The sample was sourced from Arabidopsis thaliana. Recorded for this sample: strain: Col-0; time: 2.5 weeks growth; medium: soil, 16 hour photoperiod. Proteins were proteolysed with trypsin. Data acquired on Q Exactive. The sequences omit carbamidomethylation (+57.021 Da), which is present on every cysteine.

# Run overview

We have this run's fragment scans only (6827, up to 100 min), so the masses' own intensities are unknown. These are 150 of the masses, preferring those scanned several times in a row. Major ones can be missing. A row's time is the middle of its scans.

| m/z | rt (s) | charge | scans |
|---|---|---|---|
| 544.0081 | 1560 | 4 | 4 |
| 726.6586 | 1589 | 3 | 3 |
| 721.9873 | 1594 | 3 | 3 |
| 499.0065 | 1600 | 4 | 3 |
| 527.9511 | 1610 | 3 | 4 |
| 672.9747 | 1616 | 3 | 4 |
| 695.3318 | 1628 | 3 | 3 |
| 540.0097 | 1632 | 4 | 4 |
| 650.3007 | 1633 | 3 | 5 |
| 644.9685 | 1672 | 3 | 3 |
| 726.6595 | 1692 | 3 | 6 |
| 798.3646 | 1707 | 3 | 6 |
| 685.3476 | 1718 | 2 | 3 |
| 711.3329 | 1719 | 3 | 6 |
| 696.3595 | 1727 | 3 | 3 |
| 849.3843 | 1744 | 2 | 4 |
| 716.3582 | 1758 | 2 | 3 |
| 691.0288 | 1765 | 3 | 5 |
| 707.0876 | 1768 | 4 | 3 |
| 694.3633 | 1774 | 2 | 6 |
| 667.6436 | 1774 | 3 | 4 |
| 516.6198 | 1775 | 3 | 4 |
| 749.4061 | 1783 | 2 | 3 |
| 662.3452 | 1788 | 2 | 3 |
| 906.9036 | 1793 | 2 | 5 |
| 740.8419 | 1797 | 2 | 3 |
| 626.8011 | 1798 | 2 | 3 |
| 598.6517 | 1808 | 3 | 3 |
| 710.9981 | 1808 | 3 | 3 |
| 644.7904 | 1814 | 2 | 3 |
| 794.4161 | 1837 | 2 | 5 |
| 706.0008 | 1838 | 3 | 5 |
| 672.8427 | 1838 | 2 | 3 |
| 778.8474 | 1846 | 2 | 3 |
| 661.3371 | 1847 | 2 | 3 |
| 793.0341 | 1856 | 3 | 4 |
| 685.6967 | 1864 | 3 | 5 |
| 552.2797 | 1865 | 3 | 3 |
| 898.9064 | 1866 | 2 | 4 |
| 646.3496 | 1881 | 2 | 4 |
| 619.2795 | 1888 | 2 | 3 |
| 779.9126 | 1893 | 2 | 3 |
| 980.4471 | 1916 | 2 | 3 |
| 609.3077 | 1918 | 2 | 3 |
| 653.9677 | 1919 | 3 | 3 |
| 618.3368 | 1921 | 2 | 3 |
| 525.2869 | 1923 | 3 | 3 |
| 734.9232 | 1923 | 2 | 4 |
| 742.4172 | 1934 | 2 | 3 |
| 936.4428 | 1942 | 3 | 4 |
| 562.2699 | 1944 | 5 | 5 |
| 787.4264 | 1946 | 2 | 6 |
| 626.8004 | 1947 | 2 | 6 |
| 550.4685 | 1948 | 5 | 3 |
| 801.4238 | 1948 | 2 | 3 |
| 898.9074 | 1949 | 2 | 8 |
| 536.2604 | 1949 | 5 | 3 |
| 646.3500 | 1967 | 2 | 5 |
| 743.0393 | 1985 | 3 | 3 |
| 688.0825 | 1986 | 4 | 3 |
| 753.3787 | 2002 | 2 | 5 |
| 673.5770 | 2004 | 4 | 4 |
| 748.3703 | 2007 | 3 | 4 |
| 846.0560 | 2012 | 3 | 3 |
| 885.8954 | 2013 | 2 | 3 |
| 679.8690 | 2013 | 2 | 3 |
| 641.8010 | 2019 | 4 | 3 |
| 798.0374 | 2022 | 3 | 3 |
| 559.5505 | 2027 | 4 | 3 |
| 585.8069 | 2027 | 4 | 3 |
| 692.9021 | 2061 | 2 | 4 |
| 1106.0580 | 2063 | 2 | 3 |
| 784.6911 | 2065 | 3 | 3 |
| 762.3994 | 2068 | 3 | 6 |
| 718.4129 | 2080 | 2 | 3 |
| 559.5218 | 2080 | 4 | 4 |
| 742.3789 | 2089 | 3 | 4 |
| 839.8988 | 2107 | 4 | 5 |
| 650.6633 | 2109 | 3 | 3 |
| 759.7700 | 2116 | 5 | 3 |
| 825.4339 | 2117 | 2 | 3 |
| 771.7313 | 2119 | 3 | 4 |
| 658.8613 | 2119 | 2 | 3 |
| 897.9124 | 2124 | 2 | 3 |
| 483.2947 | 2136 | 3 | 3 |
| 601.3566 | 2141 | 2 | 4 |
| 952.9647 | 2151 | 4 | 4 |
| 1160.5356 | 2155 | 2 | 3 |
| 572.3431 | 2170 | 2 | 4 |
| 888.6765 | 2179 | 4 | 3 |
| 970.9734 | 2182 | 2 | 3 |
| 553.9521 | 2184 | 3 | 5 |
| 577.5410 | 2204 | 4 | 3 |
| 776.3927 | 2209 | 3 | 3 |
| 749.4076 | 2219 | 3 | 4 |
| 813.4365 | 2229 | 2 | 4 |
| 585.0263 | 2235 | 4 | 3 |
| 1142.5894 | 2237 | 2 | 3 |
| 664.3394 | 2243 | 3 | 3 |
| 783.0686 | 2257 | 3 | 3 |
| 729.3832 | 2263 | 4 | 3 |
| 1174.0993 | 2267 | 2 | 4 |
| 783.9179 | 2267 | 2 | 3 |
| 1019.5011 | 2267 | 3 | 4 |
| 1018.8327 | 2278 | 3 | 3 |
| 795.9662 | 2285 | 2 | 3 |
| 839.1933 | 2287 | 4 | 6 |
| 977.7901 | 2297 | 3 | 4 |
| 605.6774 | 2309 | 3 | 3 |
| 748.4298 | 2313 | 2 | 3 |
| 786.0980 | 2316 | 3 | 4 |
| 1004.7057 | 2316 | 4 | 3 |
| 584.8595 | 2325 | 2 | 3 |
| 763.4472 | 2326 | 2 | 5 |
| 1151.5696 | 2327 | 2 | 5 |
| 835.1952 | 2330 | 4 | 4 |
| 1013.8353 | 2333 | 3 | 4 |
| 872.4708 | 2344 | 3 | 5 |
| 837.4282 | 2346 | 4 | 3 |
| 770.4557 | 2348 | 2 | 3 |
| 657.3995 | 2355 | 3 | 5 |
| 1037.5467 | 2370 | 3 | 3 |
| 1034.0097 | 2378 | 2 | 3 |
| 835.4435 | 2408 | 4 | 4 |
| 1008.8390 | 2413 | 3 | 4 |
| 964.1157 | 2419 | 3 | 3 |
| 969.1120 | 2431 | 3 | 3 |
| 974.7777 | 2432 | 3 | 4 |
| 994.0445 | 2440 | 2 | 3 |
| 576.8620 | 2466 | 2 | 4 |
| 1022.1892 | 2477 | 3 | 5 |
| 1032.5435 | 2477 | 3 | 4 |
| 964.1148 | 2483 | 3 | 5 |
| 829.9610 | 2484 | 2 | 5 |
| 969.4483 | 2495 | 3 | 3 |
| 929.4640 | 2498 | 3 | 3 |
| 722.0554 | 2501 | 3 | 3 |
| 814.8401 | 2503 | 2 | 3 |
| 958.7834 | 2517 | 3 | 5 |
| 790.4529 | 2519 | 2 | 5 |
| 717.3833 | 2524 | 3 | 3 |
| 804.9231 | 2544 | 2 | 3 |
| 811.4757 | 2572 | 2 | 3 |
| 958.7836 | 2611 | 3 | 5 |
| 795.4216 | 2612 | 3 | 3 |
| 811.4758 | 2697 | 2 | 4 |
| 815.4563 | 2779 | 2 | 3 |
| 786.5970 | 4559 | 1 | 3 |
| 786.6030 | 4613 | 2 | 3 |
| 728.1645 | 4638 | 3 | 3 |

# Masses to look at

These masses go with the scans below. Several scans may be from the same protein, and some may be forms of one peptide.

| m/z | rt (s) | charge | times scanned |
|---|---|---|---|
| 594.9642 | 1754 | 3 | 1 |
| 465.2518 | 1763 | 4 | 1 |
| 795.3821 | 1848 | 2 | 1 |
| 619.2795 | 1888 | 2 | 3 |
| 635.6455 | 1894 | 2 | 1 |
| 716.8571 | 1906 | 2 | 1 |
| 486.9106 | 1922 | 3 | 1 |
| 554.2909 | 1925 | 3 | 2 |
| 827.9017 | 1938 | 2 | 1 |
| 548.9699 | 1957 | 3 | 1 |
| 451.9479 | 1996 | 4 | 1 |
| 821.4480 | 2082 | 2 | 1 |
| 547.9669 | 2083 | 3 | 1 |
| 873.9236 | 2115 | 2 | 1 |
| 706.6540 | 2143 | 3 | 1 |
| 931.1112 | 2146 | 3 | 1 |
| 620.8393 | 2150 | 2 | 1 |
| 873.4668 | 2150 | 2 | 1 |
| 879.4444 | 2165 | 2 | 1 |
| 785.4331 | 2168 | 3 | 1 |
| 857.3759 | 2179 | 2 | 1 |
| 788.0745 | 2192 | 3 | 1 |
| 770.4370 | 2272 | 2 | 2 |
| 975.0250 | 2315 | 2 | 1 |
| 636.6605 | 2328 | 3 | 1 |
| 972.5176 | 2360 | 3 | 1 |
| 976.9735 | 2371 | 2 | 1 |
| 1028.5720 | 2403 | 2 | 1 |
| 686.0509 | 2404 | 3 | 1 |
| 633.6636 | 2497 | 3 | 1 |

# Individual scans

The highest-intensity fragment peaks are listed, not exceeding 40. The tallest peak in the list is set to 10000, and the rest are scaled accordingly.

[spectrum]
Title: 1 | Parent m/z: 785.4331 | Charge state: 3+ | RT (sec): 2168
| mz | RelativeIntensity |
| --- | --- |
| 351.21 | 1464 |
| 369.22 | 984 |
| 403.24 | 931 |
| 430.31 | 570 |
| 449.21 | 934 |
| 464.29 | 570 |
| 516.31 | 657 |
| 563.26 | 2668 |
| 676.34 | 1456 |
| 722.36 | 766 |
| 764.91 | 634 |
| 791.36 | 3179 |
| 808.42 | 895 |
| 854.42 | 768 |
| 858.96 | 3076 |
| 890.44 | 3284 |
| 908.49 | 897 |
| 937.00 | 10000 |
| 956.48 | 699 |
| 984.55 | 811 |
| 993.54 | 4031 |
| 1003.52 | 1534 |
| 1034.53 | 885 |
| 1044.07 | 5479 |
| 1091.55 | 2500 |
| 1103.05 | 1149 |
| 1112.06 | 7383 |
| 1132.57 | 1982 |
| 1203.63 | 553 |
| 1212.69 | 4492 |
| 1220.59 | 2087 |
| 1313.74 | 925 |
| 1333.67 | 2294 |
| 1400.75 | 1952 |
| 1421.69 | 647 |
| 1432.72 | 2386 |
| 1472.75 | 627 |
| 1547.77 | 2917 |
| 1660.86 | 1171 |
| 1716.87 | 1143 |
Candidate: GPITIGVTSGASTPDKVVEDALVK - very likely
Fragment annotation: 937.00 = y19++ | 1044.07 = y21++ | 1212.69 = y11 | 993.54 = y20++ | 858.96 = y17++ | 1400.75 = y13 | 351.21 = b4-H2O | 1716.87 = y17 | 369.22 = b4 | 1313.74 = y12 | 908.49 = y18++ | 808.42 = y16++ | 984.55 = y20-H2O++ | 764.91 = y15++ | 430.31 = y4 | 464.29 = b5-H2O

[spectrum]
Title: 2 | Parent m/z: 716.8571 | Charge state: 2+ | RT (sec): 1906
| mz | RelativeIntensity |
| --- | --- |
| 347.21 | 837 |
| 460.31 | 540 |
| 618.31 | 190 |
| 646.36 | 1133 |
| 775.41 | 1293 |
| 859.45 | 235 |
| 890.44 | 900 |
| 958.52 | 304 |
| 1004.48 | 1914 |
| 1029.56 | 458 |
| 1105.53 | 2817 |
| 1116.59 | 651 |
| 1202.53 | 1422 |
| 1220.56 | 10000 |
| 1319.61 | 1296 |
Candidate: IVDTNDEWIATR - near certain
Fragment annotation: 1220.56 = y10 | 1105.53 = y9 | 1004.48 = y8 | 1202.53 = y10-H2O | 1319.61 = y11 | 775.41 = y6 | 646.36 = y5 | 890.44 = y7 | 347.21 = y3

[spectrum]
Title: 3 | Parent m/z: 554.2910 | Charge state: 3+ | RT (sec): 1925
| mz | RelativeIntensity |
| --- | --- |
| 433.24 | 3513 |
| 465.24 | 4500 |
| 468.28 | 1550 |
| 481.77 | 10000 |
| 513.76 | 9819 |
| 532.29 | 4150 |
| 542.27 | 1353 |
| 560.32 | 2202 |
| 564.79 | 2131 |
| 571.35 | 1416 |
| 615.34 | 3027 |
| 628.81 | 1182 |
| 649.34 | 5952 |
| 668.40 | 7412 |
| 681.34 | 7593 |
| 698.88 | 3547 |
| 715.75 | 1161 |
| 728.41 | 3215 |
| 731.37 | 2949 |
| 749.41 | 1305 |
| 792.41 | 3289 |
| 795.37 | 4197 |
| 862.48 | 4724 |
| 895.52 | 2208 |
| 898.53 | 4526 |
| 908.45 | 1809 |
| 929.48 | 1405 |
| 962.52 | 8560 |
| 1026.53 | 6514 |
Candidate: VTVSFTPHLM(+15.99)PM(+15.99)IR - very likely
Fragment annotation: 481.77 = y8-CH4SO++ | 513.76 = y8++ | 962.52 = y8-CH4SO | 681.34 = y11++ | 1026.53 = y8 | 649.34 = y11-CH4SO++ | 465.24 = y7++ | 532.29 = y4 | 433.24 = y7-CH4SO++ | 792.41 = y6 | 929.48 = y7 | 628.81 = y10-H2O++

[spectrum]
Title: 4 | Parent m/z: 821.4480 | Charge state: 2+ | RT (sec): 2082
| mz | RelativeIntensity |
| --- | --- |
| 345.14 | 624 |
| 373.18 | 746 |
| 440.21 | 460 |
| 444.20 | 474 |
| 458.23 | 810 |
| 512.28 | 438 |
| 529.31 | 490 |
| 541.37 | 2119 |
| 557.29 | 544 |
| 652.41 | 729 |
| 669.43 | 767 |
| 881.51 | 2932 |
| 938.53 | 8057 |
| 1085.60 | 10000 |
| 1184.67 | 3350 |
Candidate: LASGEVFGPDQPIALK - very likely
Fragment annotation: 1085.60 = y10 | 938.53 = y9 | 1184.67 = y11 | 881.51 = y8 | 541.37 = y5 | 458.23 = b5 | 669.43 = y6 | 652.41 = y6-NH3 | 345.14 = int. ASGE | 557.29 = b6

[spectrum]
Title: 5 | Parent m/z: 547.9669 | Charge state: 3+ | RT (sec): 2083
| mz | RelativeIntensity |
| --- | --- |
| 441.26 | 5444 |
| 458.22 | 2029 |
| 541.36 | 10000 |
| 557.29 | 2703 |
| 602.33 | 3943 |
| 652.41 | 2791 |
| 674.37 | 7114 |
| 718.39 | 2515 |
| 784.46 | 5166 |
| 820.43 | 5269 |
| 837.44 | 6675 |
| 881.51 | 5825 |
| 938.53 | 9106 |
The same neutral mass as scan 4, at another charge and at about the same time. The peaks in common include that scan's b5, b6, y5, y8 and y9.
Candidate: LASGEVFGPDQPIALK - very likely
Fragment annotation: 541.36 = y5 | 938.53 = y9 | 881.51 = y8 | 441.26 = y8++ | 784.46 = y7 | 652.41 = y6-NH3 | 557.29 = b6 | 458.22 = b5

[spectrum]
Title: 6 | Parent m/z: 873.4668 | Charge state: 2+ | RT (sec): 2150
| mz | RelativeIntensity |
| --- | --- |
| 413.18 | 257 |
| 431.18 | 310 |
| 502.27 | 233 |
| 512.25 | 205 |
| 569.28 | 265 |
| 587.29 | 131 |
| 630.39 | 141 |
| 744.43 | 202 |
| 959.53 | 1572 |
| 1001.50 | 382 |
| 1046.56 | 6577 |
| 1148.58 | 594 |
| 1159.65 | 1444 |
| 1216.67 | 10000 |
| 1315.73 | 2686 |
Candidate: EGLMVGISSGANTVAAIR - very likely
Fragment annotation: 1216.67 = y13 | 1046.56 = y11 | 1315.73 = y14 | 959.53 = y10 | 1159.65 = y12 | 569.28 = b6-H2O | 413.18 = b4-H2O | 512.25 = b5-H2O | 744.43 = y7 | 630.39 = y6 | 587.29 = b6

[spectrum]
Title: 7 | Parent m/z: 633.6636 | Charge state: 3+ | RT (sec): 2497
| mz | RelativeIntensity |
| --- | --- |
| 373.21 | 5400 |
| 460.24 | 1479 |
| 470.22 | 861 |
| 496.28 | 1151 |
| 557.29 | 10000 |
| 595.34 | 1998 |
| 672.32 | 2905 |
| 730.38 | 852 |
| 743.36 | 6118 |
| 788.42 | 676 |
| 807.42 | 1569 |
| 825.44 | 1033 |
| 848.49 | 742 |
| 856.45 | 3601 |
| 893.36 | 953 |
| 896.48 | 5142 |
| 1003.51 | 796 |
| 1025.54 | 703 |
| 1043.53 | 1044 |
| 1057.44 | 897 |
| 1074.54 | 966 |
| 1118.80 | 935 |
Candidate: DPILGVTEAFLADPSPEK - near certain
Fragment annotation: 557.29 = y5 | 743.36 = y7 | 373.21 = y3 | 896.48 = b9 | 856.45 = y8 | 672.32 = y6 | 595.34 = b6 | 807.42 = b8-H2O | 460.24 = y4 | 496.28 = b5 | 1043.53 = b10 | 825.44 = b8 | 1074.54 = y10 | 1003.51 = y9 | 1025.54 = b10-H2O

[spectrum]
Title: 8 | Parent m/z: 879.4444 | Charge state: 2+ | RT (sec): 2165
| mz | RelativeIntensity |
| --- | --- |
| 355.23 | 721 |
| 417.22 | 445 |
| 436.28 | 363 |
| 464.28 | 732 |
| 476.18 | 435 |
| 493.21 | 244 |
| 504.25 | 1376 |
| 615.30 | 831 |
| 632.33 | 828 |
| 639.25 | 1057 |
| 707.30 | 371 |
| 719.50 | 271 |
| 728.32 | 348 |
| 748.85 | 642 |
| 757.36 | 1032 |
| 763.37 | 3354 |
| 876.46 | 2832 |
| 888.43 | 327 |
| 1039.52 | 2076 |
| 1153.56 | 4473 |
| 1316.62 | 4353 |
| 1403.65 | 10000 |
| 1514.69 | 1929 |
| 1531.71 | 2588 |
Candidate: ILQSYNYLMQDEIK - near certain
Fragment annotation: 1403.65 = y11 | 1153.56 = y9 | 1316.62 = y10 | 763.37 = y6 | 876.46 = y7 | 1531.71 = y12 | 1039.52 = y8 | 1514.69 = y12-NH3 | 757.36 = y12-H2O++ | 615.30 = y5-NH3 | 632.33 = y5 | 355.23 = b3 | 493.21 = int. QSYN

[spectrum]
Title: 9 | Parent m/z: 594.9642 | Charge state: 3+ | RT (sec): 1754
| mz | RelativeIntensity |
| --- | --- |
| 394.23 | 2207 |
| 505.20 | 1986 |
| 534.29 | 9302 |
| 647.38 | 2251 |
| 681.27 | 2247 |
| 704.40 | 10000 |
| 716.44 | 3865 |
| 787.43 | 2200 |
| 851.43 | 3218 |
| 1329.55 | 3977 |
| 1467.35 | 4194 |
Candidate: AIM(+15.99)ANAGSSLM(+15.99)GIGTATGK - toss-up
Fragment annotation: 704.40 = y8 | 534.29 = y6 | 851.43 = y9 | 647.38 = y7 | 787.43 = y9-CH4SO

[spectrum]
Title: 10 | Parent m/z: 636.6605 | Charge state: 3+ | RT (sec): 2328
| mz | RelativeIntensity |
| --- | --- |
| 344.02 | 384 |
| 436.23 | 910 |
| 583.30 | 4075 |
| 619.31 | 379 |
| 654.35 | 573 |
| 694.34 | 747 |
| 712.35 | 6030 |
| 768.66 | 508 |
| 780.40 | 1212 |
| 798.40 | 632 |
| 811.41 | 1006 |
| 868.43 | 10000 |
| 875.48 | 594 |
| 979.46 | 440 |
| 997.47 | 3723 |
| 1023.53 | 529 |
Candidate: NVLQQAGSLEGVEFNFR - near certain
Fragment annotation: 868.43 = y7 | 712.35 = y5 | 583.30 = y4 | 997.47 = y8 | 780.40 = b8-H2O | 811.41 = y6 | 436.23 = y3 | 694.34 = b7-NH3 | 798.40 = b8 | 654.35 = b6 | 1023.53 = b10-NH3 | 979.46 = y8-H2O

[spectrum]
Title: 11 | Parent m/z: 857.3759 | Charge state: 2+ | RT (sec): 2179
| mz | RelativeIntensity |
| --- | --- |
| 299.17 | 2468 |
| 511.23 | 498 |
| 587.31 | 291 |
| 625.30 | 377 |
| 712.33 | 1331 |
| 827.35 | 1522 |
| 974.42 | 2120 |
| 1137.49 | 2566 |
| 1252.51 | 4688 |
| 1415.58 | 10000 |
Candidate: NAIYDYFDSNYSNK - near certain
Fragment annotation: 1415.58 = y11 | 1252.51 = y10 | 1137.49 = y9 | 299.17 = b3 | 974.42 = y8 | 827.35 = y7 | 712.33 = y6 | 625.30 = y5

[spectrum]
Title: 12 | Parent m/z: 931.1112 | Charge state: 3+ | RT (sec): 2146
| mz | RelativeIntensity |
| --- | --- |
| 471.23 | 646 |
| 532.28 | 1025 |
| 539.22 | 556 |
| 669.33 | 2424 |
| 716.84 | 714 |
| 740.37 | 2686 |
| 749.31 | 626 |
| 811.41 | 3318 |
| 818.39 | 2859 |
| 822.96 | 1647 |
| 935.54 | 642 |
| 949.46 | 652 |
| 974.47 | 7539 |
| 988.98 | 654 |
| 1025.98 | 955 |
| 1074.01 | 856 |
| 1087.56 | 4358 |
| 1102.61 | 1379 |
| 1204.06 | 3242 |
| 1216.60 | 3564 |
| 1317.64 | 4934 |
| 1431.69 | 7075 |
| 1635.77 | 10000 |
Candidate: GITINENGEEVGFNTEIYAAHEIDR - very likely
Fragment annotation: 1635.77 = y14 | 974.47 = y8 | 1431.69 = y12 | 1317.64 = y11 | 1087.56 = y9 | 1216.60 = y10 | 811.41 = y7 | 1204.06 = y21++ | 818.39 = y14++ | 740.37 = y6 | 669.33 = y5 | 532.28 = y4

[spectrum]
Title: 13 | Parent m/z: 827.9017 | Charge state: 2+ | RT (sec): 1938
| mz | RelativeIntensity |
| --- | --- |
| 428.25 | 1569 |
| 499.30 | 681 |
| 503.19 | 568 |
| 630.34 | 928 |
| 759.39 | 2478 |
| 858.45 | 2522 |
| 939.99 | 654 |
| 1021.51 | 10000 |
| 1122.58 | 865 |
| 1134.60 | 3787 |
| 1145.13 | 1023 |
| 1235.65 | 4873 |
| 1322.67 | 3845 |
Candidate: GM(+15.99)QSTIYVEMAPGVR - near certain
Fragment annotation: 1021.51 = y9 | 1235.65 = y11 | 1322.67 = y12 | 1134.60 = y10 | 858.45 = y8 | 759.39 = y7 | 630.34 = y6 | 499.30 = y5 | 503.19 = b5-H2O

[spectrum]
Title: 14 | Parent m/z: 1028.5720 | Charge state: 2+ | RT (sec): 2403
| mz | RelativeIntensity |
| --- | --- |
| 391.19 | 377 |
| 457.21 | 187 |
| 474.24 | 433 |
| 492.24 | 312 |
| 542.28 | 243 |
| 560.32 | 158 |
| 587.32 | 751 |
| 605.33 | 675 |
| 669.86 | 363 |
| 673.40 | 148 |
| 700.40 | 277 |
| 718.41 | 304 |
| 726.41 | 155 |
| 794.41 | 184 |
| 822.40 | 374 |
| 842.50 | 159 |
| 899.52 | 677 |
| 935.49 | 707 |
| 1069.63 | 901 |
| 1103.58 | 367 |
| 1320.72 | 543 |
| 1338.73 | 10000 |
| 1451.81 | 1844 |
Candidate: YNITLLPGDGIGPEVISVAK - very likely
Fragment annotation: 1338.73 = y14 | 1451.81 = y15 | 1069.63 = y11 | 587.32 = b5-H2O | 899.52 = y9 | 605.33 = b5 | 1320.72 = y14-H2O | 474.24 = b4-H2O | 391.19 = b3 | 669.86 = y14++ | 492.24 = b4 | 718.41 = b6 | 700.40 = b6-H2O | 842.50 = y8 | 726.41 = y15++

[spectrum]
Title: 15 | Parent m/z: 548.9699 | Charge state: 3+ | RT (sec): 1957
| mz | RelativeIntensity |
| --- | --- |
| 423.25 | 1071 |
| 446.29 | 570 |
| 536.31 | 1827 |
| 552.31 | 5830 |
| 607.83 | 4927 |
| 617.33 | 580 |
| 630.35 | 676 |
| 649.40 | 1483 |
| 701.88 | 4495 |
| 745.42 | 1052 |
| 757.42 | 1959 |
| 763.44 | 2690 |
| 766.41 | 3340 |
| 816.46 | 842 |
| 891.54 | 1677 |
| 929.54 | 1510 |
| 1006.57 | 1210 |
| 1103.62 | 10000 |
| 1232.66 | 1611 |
Candidate: IEAVEPDKNLITFR - near certain
Fragment annotation: 1103.62 = y9 | 552.31 = y9++ | 607.83 = y10-H2O++ | 701.88 = y12++ | 766.41 = y13++ | 763.44 = y6 | 536.31 = y4 | 891.54 = y7 | 1232.66 = y10 | 649.40 = y5 | 1006.57 = y8 | 745.42 = y6-H2O

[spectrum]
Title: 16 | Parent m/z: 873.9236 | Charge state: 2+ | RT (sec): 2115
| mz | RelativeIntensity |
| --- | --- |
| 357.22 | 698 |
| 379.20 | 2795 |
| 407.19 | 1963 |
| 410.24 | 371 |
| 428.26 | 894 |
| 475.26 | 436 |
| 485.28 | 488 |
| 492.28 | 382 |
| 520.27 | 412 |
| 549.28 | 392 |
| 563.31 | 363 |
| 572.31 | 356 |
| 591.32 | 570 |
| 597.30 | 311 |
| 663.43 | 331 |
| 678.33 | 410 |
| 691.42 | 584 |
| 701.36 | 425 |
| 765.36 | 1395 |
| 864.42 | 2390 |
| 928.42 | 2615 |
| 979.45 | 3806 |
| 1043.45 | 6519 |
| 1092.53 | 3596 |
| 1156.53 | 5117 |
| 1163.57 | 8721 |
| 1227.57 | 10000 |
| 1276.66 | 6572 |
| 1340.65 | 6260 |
Candidate: YSGVIALDYSENM(+15.99)LR - near certain
Fragment annotation: 1227.57 = y10 | 1163.57 = y10-CH4SO | 1276.66 = y11-CH4SO | 1043.45 = y8 | 1340.65 = y11 | 1156.53 = y9 | 979.45 = y8-CH4SO | 1092.53 = y9-CH4SO | 379.20 = a4 | 928.42 = y7 | 864.42 = y7-CH4SO | 407.19 = b4 | 765.36 = y6 | 591.32 = b6 | 485.28 = y4-CH4SO | 701.36 = y6-CH4SO | 520.27 = b5 | 678.33 = y5 | 549.28 = y4 | 492.28 = a5

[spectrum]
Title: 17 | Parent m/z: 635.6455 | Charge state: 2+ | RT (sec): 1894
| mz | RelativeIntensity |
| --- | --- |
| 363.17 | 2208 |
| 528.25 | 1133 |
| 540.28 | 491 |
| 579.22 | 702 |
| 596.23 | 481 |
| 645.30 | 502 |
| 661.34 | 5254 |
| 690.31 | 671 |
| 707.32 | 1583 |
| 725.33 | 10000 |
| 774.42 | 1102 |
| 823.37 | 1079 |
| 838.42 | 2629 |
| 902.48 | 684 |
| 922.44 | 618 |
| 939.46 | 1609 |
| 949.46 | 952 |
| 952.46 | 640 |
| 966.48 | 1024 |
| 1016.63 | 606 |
Candidate: no peptide assigned

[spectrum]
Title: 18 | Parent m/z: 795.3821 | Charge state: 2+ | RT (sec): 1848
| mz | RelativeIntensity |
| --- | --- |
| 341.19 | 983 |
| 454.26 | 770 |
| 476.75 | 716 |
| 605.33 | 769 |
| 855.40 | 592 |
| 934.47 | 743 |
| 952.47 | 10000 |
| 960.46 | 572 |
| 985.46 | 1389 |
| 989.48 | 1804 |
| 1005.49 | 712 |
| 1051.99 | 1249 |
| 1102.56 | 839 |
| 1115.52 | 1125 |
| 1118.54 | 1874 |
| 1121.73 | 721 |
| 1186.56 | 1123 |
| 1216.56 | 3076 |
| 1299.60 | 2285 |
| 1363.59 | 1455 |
Candidate: IIM(+15.99)TM(+31.99)PSYTSLER - toss-up
Fragment annotation: 952.47 = y8 | 1216.56 = y10 | 1299.60 = y11-CH4SO | 1363.59 = y11 | 985.46 = b8 | 1115.52 = y9 | 605.33 = y5 | 934.47 = y8-H2O | 476.75 = y8++

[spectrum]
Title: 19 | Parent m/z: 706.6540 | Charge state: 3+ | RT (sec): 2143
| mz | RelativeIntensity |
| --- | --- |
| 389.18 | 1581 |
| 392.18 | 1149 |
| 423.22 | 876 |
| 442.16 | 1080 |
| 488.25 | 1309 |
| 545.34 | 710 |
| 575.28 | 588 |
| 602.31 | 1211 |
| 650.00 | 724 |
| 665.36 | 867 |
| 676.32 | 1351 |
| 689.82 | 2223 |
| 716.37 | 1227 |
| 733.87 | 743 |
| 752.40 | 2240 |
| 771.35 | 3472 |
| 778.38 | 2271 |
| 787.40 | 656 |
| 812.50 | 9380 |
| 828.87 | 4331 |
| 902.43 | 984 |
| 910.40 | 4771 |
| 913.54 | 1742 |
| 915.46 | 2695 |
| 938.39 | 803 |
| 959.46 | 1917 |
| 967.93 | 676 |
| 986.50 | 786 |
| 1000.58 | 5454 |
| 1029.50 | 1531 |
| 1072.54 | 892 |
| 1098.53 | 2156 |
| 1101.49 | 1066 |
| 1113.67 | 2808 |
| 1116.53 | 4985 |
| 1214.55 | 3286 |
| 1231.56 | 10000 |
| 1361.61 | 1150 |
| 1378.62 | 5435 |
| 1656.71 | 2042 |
Compared with scan 11, the neutral mass is about 404.20 Da heavier. Shifted by that mass: that scan's y5 to 1029.50 (y8 here), y6 to 1116.53 (y9 here), y7 to 1231.56 (y10 here), y8 to 1378.62 (y11 here), y10 to 1656.71 (y13 here).
Candidate: NAIYDYFDSNYSNKFEK - near certain
Fragment annotation: 1231.56 = y10 | 1378.62 = y11 | 1116.53 = y9 | 910.40 = y14++ | 828.87 = y13++ | 771.35 = y12++ | 1214.55 = y10-NH3 | 915.46 = y7 | 752.40 = y6 | 689.82 = y11++ | 1098.53 = y9-H2O | 1656.71 = y13 | 1029.50 = y8 | 1361.61 = y11-NH3 | 392.18 = int. IYD | 442.16 = int. YDY | 423.22 = y3 | 665.36 = y5

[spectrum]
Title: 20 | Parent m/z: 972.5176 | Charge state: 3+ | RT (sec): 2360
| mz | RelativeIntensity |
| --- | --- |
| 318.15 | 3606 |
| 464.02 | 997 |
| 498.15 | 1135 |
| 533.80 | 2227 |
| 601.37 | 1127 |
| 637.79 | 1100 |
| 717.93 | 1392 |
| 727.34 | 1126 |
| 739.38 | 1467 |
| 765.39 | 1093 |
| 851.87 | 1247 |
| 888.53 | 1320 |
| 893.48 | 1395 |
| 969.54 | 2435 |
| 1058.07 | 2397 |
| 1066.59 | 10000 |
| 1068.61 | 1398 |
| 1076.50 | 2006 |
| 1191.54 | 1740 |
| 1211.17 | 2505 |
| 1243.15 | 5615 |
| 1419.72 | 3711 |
Candidate: GIM(+15.99)LGADQPVILHM(+15.99)LDIPPAAEALNGVK - toss-up
Fragment annotation: 1066.59 = y11 | 1243.15 = y24++ | 318.15 = b3 | 1211.17 = y24-CH4SO++ | 969.54 = y10 | 1058.07 = b20++ | 533.80 = y11++ | 601.37 = y6

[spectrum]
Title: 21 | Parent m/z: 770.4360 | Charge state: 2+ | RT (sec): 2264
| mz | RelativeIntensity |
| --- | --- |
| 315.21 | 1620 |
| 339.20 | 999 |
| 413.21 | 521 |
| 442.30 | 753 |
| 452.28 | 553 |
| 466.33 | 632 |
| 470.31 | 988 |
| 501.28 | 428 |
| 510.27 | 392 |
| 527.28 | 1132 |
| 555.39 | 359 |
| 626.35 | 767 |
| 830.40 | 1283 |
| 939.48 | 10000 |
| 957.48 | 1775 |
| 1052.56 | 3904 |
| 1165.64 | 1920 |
Candidate: no confident match

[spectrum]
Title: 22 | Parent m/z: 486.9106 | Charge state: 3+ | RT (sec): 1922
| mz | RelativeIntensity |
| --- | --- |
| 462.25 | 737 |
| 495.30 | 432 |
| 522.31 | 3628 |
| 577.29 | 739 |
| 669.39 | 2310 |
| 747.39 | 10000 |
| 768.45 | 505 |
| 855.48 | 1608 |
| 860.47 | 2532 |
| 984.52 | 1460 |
Candidate: AGQSMESVFPHLR - very likely
Fragment annotation: 522.31 = y4 | 669.39 = y5 | 855.48 = y7 | 984.52 = y8 | 768.45 = y6

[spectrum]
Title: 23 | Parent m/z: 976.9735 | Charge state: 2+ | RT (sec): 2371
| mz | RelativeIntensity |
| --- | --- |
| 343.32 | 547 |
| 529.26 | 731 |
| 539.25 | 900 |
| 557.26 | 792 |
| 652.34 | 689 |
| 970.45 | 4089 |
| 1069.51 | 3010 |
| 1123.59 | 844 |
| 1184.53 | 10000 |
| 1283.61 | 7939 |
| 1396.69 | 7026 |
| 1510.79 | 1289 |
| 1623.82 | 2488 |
Candidate: EAEGGLLVDVSCGSGLFSR - very likely
Fragment annotation: 1184.53 = y11 | 1283.61 = y12 | 1396.69 = y13 | 970.45 = y9 | 1069.51 = y10 | 1623.82 = y16 | 539.25 = b6-H2O | 557.26 = b6 | 652.34 = b7-H2O

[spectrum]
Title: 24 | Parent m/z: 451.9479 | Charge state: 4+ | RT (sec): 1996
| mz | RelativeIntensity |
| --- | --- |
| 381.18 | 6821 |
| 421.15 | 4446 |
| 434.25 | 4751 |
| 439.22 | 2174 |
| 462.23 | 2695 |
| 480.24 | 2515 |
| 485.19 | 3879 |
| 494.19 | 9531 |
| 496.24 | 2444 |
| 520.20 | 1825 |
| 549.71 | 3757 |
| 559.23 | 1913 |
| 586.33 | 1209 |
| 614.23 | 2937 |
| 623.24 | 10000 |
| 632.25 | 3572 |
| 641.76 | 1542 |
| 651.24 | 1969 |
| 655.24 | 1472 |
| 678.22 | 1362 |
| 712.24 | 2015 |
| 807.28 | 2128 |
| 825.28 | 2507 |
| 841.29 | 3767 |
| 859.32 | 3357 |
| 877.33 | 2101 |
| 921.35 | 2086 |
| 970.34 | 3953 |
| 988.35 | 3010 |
Candidate: no confident match

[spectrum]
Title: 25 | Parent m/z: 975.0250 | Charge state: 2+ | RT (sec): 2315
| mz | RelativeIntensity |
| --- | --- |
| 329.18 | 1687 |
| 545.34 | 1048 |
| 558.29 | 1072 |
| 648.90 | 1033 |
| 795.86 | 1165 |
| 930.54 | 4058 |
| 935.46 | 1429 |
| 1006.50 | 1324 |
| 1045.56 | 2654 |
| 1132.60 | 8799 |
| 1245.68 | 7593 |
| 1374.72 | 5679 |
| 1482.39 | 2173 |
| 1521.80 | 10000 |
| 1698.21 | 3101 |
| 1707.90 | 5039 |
Candidate: IQSVFELSDGSGLAVTVAR - near certain
Fragment annotation: 1521.80 = y15 | 1132.60 = y12 | 1245.68 = y13 | 1374.72 = y14 | 1707.90 = y17 | 930.54 = y10 | 1045.56 = y11 | 329.18 = b3 | 558.29 = b5-NH3 | 545.34 = y5

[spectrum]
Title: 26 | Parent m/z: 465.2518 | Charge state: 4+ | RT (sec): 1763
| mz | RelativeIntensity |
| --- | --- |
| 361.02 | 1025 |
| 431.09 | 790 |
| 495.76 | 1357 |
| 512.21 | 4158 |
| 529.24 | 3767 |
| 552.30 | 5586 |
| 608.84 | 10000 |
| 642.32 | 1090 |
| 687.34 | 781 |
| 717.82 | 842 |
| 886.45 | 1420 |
Candidate: KDGNNILLFRPEENAK - very likely
Fragment annotation: 608.84 = y10++ | 552.30 = y9++ | 512.21 = b5-NH3 | 529.24 = b5 | 495.76 = y8++ | 642.32 = b6 | 687.34 = y6

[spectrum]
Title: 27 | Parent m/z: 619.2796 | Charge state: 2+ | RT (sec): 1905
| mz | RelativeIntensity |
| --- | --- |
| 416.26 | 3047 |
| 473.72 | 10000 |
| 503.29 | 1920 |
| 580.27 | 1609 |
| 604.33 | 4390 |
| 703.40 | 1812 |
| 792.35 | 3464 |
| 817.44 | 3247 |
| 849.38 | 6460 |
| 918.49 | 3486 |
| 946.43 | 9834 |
Candidate: SGFPGPDEEFR - very likely
Fragment annotation: 473.72 = y8++ | 946.43 = y8 | 849.38 = y7 | 792.35 = y6 | 580.27 = y4

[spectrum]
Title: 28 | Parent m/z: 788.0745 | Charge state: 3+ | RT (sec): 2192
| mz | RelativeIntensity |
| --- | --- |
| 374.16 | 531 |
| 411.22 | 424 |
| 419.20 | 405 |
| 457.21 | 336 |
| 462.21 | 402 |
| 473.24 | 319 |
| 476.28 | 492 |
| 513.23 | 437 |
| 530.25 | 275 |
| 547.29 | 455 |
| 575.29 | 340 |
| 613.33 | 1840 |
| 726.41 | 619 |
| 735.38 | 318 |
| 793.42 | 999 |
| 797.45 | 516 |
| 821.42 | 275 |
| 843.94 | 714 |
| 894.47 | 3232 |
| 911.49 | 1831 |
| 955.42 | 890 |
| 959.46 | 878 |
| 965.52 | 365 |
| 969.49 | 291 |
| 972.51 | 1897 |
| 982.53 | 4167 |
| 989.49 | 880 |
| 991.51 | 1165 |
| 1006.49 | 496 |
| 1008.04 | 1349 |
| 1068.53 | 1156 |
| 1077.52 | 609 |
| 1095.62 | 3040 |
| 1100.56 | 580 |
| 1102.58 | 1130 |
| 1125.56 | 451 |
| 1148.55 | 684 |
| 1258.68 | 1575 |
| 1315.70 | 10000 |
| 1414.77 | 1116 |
Candidate: ISM(+15.99)AGVTTGNVGYLANAIHEVTK - near certain
Fragment annotation: 1315.70 = y12 | 982.53 = y9 | 894.47 = y17++ | 1095.62 = y10 | 972.51 = y19++ | 613.33 = y5 | 911.49 = y8 | 1258.68 = y11 | 1008.04 = y20++ | 1414.77 = y13 | 793.42 = y15++ | 843.94 = y16++ | 726.41 = y6 | 797.45 = y7 | 476.28 = y4 | 547.29 = a6 | 419.20 = b4 | 965.52 = y9-NH3 | 575.29 = b6

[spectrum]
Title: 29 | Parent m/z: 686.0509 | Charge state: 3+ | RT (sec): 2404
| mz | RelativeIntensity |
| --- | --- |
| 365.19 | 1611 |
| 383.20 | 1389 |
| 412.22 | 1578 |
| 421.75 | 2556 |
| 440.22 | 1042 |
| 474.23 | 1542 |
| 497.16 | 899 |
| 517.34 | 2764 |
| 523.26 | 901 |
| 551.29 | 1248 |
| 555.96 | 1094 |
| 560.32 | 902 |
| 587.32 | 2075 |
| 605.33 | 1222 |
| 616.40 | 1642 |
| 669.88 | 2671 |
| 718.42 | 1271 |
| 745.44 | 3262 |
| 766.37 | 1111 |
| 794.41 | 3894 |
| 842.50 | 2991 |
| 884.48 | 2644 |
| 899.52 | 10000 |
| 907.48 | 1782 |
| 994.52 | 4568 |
Same neutral mass as scan 14, in a different charge state and at about the same time. The peaks in common include that scan's b5, b6, y8 and y9.
Candidate: YNITLLPGDGIGPEVISVAK - very likely
Fragment annotation: 899.52 = y9 | 745.44 = y7 | 842.50 = y8 | 517.34 = y5 | 421.75 = y8++ | 587.32 = b5-H2O | 616.40 = y6 | 474.23 = b4-H2O | 718.42 = b6 | 605.33 = b5

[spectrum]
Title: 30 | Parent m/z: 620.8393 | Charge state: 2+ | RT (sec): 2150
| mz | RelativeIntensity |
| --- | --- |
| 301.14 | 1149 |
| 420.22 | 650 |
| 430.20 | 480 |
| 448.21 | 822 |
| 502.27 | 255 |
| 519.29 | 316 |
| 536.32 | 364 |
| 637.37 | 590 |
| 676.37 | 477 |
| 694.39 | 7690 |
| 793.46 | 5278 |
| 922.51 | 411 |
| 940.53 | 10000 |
Candidate: SGGVFVGTTFLR - very likely
Fragment annotation: 940.53 = y8 | 694.39 = y6 | 793.46 = y7 | 637.37 = y5 | 922.51 = y8-H2O | 536.32 = y4 | 519.29 = y4-NH3

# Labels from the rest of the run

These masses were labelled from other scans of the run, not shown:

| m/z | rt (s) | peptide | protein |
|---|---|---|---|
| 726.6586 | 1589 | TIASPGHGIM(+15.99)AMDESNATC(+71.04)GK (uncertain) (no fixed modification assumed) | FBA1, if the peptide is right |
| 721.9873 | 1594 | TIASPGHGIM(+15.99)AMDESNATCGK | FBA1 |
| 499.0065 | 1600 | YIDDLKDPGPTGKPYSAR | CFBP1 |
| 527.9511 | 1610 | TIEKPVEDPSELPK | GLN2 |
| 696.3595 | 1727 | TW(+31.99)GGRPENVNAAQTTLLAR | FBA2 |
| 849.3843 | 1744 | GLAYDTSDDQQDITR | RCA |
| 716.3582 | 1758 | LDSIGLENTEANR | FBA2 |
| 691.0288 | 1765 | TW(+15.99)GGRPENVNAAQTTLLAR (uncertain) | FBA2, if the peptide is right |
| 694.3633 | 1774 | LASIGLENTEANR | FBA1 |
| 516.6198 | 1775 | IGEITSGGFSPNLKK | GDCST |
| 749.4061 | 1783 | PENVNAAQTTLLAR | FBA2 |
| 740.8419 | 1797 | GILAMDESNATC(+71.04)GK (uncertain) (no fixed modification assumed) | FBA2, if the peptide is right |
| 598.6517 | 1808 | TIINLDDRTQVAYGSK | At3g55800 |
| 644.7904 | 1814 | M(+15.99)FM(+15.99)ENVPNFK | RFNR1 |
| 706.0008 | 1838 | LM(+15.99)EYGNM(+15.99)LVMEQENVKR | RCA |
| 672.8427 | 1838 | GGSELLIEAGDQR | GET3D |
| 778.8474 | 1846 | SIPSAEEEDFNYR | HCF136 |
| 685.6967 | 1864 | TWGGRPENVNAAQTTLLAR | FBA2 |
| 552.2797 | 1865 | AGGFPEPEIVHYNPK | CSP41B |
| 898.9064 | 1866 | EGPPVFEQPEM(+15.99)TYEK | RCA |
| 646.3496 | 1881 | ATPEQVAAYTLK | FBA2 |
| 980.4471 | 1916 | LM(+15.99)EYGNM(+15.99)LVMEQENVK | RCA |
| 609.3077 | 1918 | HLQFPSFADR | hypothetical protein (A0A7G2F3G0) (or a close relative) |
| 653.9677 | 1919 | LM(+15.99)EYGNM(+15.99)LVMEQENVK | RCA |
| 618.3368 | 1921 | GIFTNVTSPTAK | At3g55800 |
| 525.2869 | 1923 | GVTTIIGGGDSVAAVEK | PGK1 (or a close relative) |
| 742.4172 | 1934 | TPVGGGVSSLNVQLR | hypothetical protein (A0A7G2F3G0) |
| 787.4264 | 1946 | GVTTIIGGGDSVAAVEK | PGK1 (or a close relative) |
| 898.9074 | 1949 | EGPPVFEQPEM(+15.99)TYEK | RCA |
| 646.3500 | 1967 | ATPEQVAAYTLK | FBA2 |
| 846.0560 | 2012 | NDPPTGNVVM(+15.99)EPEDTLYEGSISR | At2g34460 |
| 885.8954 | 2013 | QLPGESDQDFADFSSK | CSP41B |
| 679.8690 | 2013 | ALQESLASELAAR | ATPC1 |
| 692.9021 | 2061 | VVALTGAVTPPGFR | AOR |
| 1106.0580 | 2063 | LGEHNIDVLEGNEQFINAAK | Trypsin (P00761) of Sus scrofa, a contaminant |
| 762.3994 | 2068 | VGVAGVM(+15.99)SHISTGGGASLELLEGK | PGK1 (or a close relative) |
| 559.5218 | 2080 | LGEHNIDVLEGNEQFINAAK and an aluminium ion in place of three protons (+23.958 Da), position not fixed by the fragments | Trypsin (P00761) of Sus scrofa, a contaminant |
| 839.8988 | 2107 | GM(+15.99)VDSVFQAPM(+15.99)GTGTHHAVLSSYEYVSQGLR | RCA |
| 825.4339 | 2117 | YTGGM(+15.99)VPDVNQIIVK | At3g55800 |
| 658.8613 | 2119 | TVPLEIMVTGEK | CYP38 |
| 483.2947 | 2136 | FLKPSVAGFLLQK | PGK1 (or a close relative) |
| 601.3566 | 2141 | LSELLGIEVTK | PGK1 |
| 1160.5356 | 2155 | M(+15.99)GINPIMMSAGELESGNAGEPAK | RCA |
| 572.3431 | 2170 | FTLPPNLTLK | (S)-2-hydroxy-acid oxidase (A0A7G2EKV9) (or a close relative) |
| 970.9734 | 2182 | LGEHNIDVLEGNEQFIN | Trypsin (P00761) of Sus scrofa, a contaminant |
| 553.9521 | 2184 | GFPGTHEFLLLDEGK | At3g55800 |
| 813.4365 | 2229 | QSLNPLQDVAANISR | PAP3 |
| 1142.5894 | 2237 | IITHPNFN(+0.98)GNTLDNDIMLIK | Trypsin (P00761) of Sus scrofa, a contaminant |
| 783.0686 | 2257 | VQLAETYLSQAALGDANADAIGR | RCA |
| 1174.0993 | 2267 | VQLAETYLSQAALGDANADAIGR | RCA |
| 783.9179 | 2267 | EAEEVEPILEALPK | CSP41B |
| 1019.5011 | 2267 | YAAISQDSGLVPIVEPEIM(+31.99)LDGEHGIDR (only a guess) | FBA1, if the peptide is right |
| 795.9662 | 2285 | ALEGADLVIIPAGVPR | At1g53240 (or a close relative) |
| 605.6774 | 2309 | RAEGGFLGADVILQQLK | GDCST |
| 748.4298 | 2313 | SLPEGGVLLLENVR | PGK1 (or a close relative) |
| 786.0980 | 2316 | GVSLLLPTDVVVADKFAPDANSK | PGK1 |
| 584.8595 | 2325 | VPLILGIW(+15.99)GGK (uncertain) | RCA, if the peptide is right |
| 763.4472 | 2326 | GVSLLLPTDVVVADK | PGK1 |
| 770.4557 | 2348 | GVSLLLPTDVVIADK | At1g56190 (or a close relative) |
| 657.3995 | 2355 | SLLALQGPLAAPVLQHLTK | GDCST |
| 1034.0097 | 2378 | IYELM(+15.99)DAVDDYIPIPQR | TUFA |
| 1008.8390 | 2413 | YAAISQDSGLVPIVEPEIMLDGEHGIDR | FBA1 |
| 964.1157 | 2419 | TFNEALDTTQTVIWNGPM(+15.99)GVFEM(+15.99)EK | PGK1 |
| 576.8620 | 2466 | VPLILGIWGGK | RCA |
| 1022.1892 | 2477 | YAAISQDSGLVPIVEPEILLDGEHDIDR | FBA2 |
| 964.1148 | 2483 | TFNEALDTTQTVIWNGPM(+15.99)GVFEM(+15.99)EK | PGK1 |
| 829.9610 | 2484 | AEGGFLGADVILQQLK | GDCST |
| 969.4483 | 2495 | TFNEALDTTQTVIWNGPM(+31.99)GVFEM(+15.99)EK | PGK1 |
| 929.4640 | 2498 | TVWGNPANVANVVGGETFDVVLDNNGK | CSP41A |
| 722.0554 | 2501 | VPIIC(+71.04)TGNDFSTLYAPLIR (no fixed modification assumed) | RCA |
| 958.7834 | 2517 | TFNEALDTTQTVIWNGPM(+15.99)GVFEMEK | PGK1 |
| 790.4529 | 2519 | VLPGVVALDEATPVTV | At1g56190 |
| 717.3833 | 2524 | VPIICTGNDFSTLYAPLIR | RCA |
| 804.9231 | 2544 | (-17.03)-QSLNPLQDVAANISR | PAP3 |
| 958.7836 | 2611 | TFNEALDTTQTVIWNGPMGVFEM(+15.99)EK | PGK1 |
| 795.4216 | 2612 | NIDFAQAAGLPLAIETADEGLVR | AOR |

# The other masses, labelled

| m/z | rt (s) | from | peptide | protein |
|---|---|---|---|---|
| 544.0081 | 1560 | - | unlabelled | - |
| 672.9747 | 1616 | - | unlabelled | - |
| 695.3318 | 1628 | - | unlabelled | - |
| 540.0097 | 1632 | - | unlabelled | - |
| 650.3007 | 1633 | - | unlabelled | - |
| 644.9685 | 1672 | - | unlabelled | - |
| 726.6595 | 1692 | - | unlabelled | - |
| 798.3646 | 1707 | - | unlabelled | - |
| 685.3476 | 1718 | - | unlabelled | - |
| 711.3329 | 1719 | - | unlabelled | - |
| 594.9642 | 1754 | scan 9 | AIM(+15.99)ANAGSSLM(+15.99)GIGTATGK (uncertain) | FTSZ2-1 (or a close relative), if the peptide is right |
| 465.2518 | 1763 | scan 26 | KDGNNILLFRPEENAK | BCAT3 |
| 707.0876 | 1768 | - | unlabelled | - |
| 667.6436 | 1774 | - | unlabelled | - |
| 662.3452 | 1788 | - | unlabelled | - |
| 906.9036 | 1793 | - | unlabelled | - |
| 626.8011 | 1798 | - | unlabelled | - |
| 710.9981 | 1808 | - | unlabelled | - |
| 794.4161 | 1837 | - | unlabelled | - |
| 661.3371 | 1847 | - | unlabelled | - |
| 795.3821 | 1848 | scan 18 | IIM(+15.99)TM(+31.99)PSYTSLER (only a guess) | CYSC1, if the peptide is right |
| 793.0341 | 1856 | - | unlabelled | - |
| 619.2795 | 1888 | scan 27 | SGFPGPDEEFR | At2g41040 |
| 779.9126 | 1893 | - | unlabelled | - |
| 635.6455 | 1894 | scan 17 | unlabelled | - |
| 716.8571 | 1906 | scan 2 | IVDTNDEWIATR | At1g62640 |
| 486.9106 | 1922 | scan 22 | AGQSMESVFPHLR | At2g19940 |
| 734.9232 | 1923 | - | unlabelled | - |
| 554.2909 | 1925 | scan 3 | VTVSFTPHLM(+15.99)PM(+15.99)IR | At2g19940 |
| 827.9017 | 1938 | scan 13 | GM(+15.99)QSTIYVEMAPGVR | At2g19940 |
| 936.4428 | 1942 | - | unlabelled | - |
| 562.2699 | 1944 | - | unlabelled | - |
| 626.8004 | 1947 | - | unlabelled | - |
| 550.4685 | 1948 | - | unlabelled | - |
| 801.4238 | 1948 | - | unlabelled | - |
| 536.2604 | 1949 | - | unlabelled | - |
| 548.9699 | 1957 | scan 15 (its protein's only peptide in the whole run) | IEAVEPDKNLITFR | MLP28 (rests on one peptide) |
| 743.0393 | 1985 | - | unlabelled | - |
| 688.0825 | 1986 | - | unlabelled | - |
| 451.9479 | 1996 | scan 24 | unlabelled | - |
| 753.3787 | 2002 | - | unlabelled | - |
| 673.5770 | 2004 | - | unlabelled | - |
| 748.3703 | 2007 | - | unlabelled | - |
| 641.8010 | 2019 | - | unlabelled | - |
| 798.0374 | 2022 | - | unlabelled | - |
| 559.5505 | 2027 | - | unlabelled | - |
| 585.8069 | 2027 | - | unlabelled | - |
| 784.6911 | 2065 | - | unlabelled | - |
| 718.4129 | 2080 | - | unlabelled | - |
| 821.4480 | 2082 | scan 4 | LASGEVFGPDQPIALK | At5g58330 |
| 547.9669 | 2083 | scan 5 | LASGEVFGPDQPIALK | At5g58330 |
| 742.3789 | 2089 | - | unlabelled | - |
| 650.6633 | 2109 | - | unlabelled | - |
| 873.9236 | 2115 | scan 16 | YSGVIALDYSENM(+15.99)LR | At2g41040 |
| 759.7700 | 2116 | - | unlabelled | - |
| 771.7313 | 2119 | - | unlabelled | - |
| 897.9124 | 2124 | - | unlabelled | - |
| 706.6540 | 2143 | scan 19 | NAIYDYFDSNYSNKFEK | At3g58140 |
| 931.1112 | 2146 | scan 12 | GITINENGEEVGFNTEIYAAHEIDR | IMDH3 |
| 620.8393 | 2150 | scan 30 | SGGVFVGTTFLR | At2g41040 |
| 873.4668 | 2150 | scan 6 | EGLMVGISSGANTVAAIR | CYSC1 |
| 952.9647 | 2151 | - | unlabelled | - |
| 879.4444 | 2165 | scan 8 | ILQSYNYLMQDEIK | At2g41040 |
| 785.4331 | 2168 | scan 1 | GPITIGVTSGASTPDKVVEDALVK | ISPH |
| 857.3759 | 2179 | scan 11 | NAIYDYFDSNYSNK | At3g58140 |
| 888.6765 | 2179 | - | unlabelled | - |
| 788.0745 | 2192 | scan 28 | ISM(+15.99)AGVTTGNVGYLANAIHEVTK | ASP1 |
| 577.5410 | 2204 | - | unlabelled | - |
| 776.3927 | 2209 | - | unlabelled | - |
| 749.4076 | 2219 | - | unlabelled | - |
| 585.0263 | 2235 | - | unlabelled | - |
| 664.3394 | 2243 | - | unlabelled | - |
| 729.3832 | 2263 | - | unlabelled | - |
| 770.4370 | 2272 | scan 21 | unlabelled | - |
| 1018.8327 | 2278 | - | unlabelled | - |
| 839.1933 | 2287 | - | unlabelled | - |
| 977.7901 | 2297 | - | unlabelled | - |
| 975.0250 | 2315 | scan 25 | IQSVFELSDGSGLAVTVAR | CTPA2 |
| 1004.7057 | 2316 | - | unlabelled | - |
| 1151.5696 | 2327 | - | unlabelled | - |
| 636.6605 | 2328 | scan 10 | NVLQQAGSLEGVEFNFR | IMDH2 |
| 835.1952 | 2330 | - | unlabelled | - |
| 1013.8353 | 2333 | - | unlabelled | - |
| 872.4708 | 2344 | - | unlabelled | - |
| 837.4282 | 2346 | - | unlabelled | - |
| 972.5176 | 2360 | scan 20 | GIM(+15.99)LGADQPVILHM(+15.99)LDIPPAAEALNGVK (uncertain) | MDH1, if the peptide is right |
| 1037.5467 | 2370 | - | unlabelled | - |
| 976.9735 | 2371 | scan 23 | EAEGGLLVDVSCGSGLFSR | At2g41040 |
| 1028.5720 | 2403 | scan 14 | YNITLLPGDGIGPEVISVAK | IMDH3 |
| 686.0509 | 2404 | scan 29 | YNITLLPGDGIGPEVISVAK | IMDH3 |
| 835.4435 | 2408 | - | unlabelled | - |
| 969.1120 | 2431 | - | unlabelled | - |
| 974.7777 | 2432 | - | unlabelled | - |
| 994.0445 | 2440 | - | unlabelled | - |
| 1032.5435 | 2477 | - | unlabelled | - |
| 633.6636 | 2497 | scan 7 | DPILGVTEAFLADPSPEK | ASP1 |
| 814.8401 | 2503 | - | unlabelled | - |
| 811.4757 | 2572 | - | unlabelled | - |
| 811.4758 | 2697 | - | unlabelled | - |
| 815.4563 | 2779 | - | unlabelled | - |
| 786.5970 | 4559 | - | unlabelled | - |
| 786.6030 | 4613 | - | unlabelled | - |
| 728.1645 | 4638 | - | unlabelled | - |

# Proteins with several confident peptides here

- Scans 3, 13 and 22: 3 peptides of Probable N-acetyl-gamma-glutamyl-phosphate reductase, chloroplastic (At2g19940, Q93Z70). These scans cover residues 95-107 and 282-310 of its 401 residues.
- Scans 7 and 28: 2 peptides of Aspartate aminotransferase, mitochondrial (ASP1, P46643). These scans cover residues 42-59 and 406-428 of its 430 residues.
- Scans 8, 16, 23, 27 and 30: 5 peptides of Uncharacterized methyltransferase At2g41040, chloroplastic (At2g41040, Q0WPT7). These scans cover residues 164-174, 182-200, 208-222, 285-296 and 312-325 of its 352 residues.
- Scans 11 and 19: 2 peptides of Phenylalanine--tRNA ligase, chloroplastic/mitochondrial (At3g58140, Q94K73). These scans cover residues 102-118 of its 429 residues.
- Scans 12, 14 and 29: 2 peptides of 3-isopropylmalate dehydrogenase 3, chloroplastic (IMDH3, Q9SA14). These scans cover residues 44-63 and 188-212 of its 404 residues.